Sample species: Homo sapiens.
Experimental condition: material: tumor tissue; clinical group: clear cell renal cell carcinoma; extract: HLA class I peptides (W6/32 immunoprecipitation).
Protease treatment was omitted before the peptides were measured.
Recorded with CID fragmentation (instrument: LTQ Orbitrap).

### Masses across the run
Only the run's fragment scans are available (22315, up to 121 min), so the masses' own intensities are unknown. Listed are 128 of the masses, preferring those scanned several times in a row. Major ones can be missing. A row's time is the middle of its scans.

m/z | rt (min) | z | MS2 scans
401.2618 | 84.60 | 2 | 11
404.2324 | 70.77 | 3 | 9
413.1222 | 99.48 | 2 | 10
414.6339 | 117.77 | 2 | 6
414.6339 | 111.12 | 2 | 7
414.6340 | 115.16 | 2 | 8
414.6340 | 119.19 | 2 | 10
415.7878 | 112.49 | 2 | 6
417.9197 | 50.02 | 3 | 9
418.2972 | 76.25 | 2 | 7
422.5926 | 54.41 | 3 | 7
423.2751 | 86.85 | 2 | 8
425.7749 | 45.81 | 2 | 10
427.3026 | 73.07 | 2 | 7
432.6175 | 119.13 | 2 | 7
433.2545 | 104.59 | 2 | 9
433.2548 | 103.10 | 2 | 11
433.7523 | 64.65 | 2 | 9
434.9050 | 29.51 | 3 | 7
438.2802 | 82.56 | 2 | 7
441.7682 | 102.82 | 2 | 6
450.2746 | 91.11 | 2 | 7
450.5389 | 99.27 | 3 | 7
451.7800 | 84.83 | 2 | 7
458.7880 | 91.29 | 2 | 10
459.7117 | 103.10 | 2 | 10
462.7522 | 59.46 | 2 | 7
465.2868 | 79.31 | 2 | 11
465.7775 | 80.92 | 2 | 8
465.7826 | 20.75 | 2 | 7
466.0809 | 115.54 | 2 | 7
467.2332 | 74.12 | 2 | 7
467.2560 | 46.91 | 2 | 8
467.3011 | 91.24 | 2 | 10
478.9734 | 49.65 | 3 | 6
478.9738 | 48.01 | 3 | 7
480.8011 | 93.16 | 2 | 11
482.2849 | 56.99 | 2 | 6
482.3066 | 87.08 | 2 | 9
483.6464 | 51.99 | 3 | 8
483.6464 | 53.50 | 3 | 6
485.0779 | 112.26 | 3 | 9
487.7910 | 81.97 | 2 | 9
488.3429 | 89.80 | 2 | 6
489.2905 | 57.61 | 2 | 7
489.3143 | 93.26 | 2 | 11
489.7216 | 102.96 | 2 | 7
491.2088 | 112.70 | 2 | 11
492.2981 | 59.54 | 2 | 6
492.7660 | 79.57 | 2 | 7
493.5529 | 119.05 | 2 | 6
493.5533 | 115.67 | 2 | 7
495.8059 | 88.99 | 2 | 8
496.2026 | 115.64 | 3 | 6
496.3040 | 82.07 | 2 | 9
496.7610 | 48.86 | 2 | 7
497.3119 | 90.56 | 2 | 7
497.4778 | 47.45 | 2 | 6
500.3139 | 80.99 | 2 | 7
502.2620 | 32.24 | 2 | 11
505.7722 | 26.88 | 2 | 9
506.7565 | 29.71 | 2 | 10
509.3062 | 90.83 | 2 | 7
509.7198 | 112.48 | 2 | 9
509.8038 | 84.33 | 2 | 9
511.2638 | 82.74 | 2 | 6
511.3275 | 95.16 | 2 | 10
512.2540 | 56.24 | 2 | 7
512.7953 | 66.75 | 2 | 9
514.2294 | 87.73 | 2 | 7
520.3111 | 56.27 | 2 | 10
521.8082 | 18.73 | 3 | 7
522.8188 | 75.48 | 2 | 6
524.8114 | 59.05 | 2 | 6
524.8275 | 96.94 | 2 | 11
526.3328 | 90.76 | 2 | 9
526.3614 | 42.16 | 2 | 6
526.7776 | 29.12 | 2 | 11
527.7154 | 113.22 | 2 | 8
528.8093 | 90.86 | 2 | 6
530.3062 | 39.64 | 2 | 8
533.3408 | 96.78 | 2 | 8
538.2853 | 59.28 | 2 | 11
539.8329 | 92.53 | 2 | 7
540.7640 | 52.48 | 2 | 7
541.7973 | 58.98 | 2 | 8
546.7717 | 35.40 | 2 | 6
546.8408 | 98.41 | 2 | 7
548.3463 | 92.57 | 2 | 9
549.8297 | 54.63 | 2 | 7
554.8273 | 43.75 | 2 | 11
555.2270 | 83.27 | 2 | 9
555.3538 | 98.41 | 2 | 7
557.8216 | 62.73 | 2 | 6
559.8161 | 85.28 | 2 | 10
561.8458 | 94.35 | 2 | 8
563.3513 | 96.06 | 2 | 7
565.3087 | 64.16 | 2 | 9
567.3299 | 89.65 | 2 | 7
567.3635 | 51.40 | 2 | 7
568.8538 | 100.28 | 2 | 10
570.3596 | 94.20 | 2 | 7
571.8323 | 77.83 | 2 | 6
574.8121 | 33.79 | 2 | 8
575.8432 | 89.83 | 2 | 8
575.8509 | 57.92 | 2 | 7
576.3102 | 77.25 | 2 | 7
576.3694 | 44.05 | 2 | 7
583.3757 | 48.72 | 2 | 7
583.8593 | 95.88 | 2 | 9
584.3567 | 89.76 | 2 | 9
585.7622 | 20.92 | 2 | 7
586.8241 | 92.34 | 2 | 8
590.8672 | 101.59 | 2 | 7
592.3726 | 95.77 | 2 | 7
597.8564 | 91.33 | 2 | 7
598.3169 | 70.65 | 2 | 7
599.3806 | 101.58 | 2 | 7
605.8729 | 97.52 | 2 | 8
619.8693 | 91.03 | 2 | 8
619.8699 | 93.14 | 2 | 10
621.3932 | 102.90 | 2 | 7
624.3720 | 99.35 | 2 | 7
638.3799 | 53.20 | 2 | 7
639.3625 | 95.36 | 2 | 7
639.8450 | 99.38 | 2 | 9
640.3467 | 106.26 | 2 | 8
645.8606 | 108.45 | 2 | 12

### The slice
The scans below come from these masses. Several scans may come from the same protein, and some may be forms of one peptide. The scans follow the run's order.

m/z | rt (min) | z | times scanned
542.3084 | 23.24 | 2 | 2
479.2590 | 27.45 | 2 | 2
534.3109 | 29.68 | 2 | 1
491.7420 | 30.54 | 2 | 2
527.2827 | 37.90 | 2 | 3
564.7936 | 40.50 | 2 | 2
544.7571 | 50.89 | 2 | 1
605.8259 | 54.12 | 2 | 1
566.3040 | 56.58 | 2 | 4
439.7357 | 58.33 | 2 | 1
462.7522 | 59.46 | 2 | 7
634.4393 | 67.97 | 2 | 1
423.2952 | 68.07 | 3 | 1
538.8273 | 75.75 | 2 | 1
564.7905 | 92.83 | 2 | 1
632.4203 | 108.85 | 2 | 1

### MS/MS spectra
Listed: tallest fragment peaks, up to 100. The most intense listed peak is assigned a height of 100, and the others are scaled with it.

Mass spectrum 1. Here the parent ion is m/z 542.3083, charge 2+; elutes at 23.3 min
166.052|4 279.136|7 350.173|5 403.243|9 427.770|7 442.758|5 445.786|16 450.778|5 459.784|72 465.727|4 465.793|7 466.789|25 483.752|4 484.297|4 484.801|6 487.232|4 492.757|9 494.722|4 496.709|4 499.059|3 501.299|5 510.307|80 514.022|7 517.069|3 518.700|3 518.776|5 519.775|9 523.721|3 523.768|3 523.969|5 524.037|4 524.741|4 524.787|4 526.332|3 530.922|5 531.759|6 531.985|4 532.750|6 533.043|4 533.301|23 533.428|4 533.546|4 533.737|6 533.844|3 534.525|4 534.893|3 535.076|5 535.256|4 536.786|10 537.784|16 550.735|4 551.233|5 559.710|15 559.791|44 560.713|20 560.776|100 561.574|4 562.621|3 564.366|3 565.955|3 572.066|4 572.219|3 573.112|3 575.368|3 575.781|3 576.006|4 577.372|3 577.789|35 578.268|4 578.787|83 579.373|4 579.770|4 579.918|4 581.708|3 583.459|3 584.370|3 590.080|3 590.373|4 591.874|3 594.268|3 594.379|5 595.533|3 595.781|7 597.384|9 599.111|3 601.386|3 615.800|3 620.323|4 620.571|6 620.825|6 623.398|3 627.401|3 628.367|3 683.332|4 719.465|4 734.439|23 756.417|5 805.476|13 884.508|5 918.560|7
Best candidate: AQKRIHALM[Oxidation], probability 99%
Assignments:
166.052: y1
279.136: y2
350.173: y3
487.232: y4
756.417: y6
884.508: y7
442.758: y7(2+)
484.297: b4
597.384: b5
734.439: b6
805.476: b7
403.243: b7(2+)
918.560: b8
459.784: b8(2+)
579.373: b5-H2O
450.778: b8-H2O(2+)
510.307: prec-CH4SO(2+)
533.301: prec-H2O(2+)

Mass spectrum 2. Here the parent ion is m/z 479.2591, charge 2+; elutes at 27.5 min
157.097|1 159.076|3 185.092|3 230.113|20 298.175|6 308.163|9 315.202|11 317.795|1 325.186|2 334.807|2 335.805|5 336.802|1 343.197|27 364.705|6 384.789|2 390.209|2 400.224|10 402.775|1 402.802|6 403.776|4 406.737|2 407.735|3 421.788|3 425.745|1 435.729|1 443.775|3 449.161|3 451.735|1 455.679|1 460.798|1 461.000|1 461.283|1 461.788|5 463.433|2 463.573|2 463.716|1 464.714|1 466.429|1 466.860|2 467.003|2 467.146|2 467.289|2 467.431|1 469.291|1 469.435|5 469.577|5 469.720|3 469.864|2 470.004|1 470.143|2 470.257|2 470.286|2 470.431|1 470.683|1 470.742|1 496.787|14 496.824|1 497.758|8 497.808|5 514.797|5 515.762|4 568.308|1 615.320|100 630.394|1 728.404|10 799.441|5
Best candidate: SAALPQSQR, probability 99%
Assignments:
390.209: y3
615.320: y5
308.163: y5(2+)
728.404: y6
364.705: y6(2+)
799.441: y7
400.224: y7(2+)
159.076: b2
230.113: b3
343.197: b4
568.308: b6
325.186: b4-H2O
315.202: a4
470.257: prec-H2O(2+)
470.742: prec-NH3(2+)

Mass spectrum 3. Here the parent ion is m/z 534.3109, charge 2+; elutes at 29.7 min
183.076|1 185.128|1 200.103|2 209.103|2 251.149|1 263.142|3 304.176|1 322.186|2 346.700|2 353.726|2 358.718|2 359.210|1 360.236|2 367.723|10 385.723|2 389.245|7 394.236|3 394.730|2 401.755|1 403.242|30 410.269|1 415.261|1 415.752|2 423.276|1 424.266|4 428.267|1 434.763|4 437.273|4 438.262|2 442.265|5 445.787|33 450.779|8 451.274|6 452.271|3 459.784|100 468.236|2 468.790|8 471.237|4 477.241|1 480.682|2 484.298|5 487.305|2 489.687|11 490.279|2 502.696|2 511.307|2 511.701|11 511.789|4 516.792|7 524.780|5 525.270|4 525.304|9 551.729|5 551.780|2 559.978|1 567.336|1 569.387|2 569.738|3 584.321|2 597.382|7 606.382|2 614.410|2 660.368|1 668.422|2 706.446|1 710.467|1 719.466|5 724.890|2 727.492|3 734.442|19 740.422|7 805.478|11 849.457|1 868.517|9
Compared with scan 1, this peptide measures about 15.99 Da lighter. Recurring here: that scan's b4, b5, b6, b7, b7(2+) and b8(2+). Moved by the same mass, divided by the ion's charge: scan 1's y2 to 263.142, y4 to 471.237, y6 to 740.422, y7 to 868.517, y7(2+) to 434.763.
Best candidate: AQKRIHALM, probability 99%
Assignments:
263.142: y2
471.237: y4
584.321: y5
740.422: y6
868.517: y7
434.763: y7(2+)
200.103: b2
484.298: b4
597.382: b5
734.442: b6
367.723: b6(2+)
805.478: b7
403.242: b7(2+)
459.784: b8(2+)
490.279: y8-NH3(2+)
183.076: b2-NH3
358.718: b6-H2O(2+)
359.210: b6-NH3(2+)
394.236: b7-H2O(2+)
394.730: b7-NH3(2+)
450.779: b8-H2O(2+)
451.274: b8-NH3(2+)
569.387: a5
706.446: a6
525.304: prec-H2O(2+)
185.128: int(AL)
209.103: int(HA)
251.149: int(IH)
322.186: int(IHA)

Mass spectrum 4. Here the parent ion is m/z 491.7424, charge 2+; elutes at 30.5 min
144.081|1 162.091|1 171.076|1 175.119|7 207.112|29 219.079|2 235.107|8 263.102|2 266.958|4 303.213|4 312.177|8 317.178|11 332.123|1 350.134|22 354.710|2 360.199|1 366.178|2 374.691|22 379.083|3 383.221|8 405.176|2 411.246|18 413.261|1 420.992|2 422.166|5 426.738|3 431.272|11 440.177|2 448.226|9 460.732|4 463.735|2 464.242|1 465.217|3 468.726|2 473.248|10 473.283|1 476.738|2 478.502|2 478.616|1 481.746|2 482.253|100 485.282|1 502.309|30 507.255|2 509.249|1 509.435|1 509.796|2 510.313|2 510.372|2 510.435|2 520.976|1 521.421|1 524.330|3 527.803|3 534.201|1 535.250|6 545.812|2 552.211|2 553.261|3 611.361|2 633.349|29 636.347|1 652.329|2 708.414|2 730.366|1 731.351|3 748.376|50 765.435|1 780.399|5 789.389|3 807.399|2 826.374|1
Best candidate: SFDMAQKR, probability 99%
Assignments:
175.119: y1
303.213: y2
431.272: y3
502.309: y4
633.349: y5
317.178: y5(2+)
748.376: y6
374.691: y6(2+)
448.226: y7(2+)
235.107: b2
350.134: b3
552.211: b5
413.261: y3-H2O
485.282: y4-NH3
730.366: y6-H2O
731.351: y6-NH3
366.178: y6-NH3(2+)
332.123: b3-H2O
534.201: b5-H2O
207.112: a2
263.102: int(FD)
Probably co-isolated: ESGPSIVHR (2+, m/z 491.26): y2 312.177, y3 411.246, y4 524.330, y5 611.361, y6 708.414, y7 765.435, b8 807.399

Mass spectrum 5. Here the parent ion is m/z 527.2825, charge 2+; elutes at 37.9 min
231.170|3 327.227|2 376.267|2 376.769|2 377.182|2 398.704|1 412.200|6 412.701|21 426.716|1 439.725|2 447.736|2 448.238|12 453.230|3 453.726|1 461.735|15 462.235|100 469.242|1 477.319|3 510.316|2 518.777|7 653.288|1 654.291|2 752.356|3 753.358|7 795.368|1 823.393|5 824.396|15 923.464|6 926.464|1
Best candidate: KEEHEVAVL, probability 99%
Assignments:
231.170: y2
653.288: b5
752.356: b6
823.393: b7
412.200: b7(2+)
461.735: b8(2+)

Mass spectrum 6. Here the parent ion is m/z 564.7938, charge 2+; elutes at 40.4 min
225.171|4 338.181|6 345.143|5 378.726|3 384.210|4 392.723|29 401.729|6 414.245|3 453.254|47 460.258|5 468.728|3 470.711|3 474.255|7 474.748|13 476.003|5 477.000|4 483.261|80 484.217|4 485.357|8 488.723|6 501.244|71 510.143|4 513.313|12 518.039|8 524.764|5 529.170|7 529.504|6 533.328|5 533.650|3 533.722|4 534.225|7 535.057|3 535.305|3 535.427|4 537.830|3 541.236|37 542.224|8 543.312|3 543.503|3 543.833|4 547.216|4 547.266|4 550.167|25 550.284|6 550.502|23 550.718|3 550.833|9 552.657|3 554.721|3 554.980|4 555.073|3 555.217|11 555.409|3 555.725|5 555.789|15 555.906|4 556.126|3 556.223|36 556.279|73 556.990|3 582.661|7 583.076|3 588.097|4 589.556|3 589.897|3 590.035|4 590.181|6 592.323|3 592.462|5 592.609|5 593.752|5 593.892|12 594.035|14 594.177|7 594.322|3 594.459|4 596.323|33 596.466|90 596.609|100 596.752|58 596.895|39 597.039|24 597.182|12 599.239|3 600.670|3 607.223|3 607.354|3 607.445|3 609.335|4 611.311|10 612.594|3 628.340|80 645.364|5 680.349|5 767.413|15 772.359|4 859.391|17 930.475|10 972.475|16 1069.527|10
Best candidate: RISGVDRYY, probability 99%
Assignments:
345.143: y2
501.244: y3
772.359: y6
859.391: y7
972.475: y8
414.245: b4
513.313: b5
628.340: b6
392.723: b7(2+)
474.255: b8(2+)
484.217: y3-NH3
599.239: y4-NH3
611.311: b6-NH3
767.413: b7-NH3
384.210: b7-NH3(2+)
930.475: b8-NH3
555.789: prec-H2O(2+)
556.279: prec-NH3(2+)

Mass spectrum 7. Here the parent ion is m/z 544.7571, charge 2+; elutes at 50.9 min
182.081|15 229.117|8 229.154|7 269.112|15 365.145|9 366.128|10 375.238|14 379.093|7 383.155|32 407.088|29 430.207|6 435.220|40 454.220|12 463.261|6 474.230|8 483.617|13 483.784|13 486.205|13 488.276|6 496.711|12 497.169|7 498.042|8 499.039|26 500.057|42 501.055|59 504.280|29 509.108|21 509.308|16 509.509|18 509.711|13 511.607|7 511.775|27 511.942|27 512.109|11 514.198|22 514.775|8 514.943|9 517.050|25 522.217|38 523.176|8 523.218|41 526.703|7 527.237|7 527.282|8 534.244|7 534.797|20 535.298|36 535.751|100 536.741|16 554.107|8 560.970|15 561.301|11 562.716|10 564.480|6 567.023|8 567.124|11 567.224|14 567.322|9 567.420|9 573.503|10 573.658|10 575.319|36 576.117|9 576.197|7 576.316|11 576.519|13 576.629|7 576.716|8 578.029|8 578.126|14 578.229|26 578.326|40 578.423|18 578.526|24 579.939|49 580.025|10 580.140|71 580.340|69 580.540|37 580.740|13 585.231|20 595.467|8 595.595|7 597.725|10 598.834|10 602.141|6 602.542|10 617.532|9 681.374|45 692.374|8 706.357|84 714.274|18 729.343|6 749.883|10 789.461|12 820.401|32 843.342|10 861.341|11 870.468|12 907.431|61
Best candidate: KVFEAMNSY, probability 99%
Assignments:
182.081: y1
269.112: y2
383.155: y3
514.198: y4
585.231: y5
714.274: y6
861.341: y7
375.238: b3
504.280: b4
575.319: b5
706.357: b6
820.401: b7
907.431: b8
454.220: b8(2+)
365.145: y3-H2O
366.128: y3-NH3
497.169: y4-NH3
567.224: y5-H2O
535.751: prec-H2O(2+)

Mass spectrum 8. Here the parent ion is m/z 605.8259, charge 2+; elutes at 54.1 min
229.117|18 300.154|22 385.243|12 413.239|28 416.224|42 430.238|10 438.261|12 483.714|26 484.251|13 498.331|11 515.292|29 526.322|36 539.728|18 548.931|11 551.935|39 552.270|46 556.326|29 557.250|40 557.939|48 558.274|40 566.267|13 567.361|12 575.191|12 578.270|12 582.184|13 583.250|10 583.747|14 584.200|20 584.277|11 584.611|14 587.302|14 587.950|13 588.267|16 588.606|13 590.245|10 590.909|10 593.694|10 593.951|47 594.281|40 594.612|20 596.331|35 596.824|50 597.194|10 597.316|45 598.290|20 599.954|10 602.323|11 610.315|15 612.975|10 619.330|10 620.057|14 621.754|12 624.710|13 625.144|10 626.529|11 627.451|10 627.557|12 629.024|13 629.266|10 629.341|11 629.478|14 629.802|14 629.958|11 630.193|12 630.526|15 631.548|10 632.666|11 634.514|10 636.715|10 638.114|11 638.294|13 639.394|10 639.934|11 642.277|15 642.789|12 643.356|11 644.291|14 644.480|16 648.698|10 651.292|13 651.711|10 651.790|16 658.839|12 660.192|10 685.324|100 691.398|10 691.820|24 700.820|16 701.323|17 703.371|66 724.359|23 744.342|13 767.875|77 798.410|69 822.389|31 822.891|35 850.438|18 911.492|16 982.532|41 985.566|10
Best candidate: VEALISNSHQL, probability 99%
Assignments:
484.251: y4
598.290: y5
685.324: y6
798.410: y7
911.492: y8
982.532: y9
229.117: b2
300.154: b3
413.239: b4
526.322: b5
385.243: a4
498.331: a5
596.824: prec-H2O(2+)

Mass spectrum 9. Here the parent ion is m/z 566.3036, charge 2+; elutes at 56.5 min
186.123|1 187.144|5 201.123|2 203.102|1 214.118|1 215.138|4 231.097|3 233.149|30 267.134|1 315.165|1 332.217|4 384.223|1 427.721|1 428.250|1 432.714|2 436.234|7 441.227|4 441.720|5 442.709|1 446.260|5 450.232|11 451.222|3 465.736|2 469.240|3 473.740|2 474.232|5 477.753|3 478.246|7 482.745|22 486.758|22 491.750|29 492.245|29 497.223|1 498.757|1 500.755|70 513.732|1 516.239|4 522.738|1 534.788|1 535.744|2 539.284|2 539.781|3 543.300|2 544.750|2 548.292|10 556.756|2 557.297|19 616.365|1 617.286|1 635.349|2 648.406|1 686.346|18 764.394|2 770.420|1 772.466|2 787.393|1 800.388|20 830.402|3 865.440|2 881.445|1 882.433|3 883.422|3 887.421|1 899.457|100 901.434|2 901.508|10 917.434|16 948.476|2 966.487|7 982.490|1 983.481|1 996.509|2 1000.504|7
Best candidate: TEERGLNVTL, probability 99%
Assignments:
233.149: y2
332.217: y3
446.260: y4
616.365: y6
772.466: y7
901.508: y8
231.097: b2
516.239: b4
686.346: b6
800.388: b7
899.457: b8
450.232: b8(2+)
1000.504: b9
500.755: b9(2+)
215.138: y2-H2O
428.250: y4-H2O
881.445: b8-H2O
882.433: b8-NH3
441.227: b8-H2O(2+)
441.720: b8-NH3(2+)
982.490: b9-H2O
983.481: b9-NH3
491.750: b9-H2O(2+)
492.245: b9-NH3(2+)
203.102: a2
557.297: prec-H2O(2+)
186.123: int(NV-CO)
201.123: int(VT)
214.118: int(NV)
315.165: int(NVT)
384.223: int(GLNV)

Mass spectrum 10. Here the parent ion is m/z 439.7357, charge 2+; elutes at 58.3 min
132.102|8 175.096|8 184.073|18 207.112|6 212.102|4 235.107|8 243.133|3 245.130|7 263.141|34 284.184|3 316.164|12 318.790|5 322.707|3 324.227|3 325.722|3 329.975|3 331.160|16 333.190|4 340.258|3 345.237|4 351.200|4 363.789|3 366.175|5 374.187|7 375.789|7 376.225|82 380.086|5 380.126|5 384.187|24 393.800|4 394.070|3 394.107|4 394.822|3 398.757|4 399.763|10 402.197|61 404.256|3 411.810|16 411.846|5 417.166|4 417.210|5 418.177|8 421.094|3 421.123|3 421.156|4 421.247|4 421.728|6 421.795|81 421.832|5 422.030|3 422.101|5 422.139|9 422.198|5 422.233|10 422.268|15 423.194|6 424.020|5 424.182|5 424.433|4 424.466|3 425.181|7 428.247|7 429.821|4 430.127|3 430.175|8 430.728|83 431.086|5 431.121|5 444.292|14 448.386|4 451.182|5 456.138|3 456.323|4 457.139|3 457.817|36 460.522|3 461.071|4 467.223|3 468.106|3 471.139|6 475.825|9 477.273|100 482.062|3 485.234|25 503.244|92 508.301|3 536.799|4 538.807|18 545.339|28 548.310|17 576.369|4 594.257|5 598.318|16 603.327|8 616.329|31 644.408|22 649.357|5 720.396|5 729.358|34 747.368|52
Best candidate: GTATATIMI, probability 99%
Assignments:
132.102: y1
263.141: y2
376.225: y3
477.273: y4
548.310: y5
649.357: y6
720.396: y7
331.160: b4
402.197: b5
503.244: b6
616.329: b7
747.368: b8
245.130: y2-H2O
212.102: b3-H2O
384.187: b5-H2O
485.234: b6-H2O
598.318: b7-H2O
729.358: b8-H2O
430.728: prec-H2O(2+)

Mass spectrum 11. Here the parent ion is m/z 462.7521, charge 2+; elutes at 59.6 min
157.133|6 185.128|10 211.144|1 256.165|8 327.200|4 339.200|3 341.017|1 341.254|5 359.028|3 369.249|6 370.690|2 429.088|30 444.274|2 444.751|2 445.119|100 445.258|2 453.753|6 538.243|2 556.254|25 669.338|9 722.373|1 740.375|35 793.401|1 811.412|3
Best candidate: LAALPHSCL, probability 99%
Assignments:
556.254: y5
669.338: y6
740.375: y7
370.690: y7(2+)
811.412: y8
185.128: b2
256.165: b3
369.249: b4
793.401: b8
538.243: y5-H2O
157.133: a2
341.254: a4
211.144: int(LP)

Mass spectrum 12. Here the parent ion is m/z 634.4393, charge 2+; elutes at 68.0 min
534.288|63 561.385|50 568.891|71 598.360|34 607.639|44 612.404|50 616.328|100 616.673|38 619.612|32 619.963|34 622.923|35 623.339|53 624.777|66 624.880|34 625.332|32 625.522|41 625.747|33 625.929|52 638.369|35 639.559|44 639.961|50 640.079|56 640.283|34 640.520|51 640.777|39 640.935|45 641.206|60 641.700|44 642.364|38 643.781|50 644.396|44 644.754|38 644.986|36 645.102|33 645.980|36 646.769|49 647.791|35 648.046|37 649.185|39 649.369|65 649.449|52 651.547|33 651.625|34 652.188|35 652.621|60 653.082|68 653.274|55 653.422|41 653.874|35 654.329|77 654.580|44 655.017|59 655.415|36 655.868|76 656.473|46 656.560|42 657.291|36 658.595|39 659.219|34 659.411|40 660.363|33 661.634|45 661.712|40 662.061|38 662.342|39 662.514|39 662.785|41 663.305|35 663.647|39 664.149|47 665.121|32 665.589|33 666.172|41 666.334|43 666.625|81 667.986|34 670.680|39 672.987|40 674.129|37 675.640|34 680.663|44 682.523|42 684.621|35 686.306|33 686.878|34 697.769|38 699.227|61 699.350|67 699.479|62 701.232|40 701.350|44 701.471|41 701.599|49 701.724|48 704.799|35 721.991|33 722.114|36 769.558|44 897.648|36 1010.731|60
Best candidate: KEIKIKLGILL, probability 90%
Assignments:
656.473: y6
769.558: y7
897.648: y8
1010.731: y9
612.404: b5
568.891: b10(2+)
561.385: y10-H2O(2+)
625.929: prec-NH3(2+)

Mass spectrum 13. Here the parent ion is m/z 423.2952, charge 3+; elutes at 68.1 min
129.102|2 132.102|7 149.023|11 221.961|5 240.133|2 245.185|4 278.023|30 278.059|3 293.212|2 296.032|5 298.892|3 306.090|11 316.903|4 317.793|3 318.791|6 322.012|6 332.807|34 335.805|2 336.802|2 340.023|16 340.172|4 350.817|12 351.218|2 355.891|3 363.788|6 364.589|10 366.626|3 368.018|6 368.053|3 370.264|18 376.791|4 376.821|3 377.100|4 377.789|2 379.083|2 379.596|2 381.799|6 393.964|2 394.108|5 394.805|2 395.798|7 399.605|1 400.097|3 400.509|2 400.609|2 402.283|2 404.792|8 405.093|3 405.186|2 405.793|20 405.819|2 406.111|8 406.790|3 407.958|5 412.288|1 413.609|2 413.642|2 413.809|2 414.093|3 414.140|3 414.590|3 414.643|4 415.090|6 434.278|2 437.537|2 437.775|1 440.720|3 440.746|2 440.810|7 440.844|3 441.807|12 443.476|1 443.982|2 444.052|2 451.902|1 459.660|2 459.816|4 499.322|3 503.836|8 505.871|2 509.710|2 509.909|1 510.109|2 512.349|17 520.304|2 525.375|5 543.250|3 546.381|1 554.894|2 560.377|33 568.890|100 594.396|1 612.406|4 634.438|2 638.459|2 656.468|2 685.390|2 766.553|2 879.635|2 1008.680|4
The same neutral mass as scan 12, at another charge and at about the same time. Shared peaks include that scan's b5, b10(2+) and y6.
Best candidate: KEIKIKLGILL, probability 99%
Assignments:
132.102: y1
245.185: y2
656.468: y6
505.871: y9(2+)
499.322: b4
612.406: b5
512.349: b9(2+)
568.890: b10(2+)
440.810: y8-NH3(2+)
240.133: b2-H2O
594.396: b5-H2O
503.836: b9-NH3(2+)
560.377: b10-NH3(2+)
634.438: prec(2+)
412.288: int(IKLG)

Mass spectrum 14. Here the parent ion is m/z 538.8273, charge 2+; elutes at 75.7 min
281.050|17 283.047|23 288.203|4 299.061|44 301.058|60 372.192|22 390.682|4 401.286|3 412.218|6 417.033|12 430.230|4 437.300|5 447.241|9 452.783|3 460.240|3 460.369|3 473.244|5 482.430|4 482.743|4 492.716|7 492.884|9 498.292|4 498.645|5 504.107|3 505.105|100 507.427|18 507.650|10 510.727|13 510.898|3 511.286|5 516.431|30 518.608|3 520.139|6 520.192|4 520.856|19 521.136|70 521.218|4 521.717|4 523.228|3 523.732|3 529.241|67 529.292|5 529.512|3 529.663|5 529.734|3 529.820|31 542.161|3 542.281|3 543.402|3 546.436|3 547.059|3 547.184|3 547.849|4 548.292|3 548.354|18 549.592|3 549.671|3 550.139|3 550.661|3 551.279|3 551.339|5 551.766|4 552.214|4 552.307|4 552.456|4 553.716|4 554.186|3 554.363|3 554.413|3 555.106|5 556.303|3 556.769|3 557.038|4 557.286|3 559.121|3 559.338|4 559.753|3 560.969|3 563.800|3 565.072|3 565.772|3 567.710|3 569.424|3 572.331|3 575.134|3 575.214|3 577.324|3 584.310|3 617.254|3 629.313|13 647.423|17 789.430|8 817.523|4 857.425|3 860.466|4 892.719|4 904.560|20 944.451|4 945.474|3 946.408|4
Best candidate: TASGLVFILR, probability 90%
Assignments:
288.203: y2
401.286: y3
548.354: y4
647.423: y5
817.523: y7
904.560: y8
452.783: y8(2+)
430.230: b5
529.292: b6
412.218: b5-H2O
511.286: b6-H2O
529.820: prec-H2O(2+)

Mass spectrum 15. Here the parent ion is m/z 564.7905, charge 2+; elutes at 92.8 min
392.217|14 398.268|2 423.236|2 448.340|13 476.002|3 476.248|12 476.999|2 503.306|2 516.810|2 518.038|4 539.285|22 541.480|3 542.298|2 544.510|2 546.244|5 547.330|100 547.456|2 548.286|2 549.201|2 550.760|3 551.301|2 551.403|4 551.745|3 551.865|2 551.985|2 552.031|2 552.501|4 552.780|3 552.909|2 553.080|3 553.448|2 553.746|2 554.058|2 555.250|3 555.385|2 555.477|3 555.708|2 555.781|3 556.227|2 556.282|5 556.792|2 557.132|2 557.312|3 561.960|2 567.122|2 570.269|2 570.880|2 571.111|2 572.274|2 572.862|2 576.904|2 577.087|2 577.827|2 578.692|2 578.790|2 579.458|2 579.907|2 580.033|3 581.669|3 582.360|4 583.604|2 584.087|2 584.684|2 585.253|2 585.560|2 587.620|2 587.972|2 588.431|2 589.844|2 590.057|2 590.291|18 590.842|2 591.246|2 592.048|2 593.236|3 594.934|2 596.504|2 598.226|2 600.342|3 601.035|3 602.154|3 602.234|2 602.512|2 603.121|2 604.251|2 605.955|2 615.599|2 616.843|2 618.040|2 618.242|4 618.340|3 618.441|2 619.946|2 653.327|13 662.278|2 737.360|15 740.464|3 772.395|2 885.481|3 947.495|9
Best candidate: SQFINFPIY, probability 99%
Assignments:
392.217: y3
539.285: y4
653.327: y5
476.248: b4
590.291: b5
737.360: b6
947.495: b8
555.781: prec-H2O(2+)

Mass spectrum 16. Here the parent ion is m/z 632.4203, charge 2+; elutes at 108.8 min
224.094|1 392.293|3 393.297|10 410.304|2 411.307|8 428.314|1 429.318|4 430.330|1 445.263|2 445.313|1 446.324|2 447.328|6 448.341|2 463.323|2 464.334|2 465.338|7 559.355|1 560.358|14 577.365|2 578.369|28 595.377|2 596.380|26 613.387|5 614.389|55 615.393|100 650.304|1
Best candidate: no reliable match

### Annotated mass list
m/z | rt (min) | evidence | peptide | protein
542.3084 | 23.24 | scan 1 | AQKRIHALM[Oxidation] | RGS5
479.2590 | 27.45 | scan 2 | SAALPQSQR | FRMD4A
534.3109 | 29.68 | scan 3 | AQKRIHALM | RGS5
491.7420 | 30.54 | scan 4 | SFDMAQKR | RGS5
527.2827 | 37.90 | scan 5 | KEEHEVAVL | IFITM1 (or a close relative)
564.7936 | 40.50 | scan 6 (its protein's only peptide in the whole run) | RISGVDRYY | NDUFA1 (rests on one peptide)
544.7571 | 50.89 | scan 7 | KVFEAMNSY | C4A (or a close relative)
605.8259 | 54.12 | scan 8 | VEALISNSHQL | MAF
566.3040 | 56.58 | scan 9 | TEERGLNVTL | C4A (or a close relative)
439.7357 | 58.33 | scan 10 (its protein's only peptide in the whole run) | GTATATIMI | CDH13 (rests on one peptide)
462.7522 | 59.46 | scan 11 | LAALPHSCL | RGS5
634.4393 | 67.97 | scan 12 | KEIKIKLGILL | RGS5
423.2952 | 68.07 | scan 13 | KEIKIKLGILL | RGS5
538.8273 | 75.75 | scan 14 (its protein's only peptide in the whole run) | TASGLVFILR | TM7SF3 (rests on one peptide)
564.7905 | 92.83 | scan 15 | SQFINFPIY | HSP90B1
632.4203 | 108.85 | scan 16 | no label | -

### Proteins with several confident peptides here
- Scans 1, 3, 4, 11, 12 and 13: 4 peptides of Regulator of G-protein signaling 5 (RGS5, O15539). These scans cover residues 5-13, 17-27 and 150-162 of its 181 residues.
- Scans 7 and 9: 2 peptides of Complement C4-A (C4A, P0C0L4). These scans cover residues 623-631 and 1322-1331 of its 1744 residues. Each could also come from a close relative.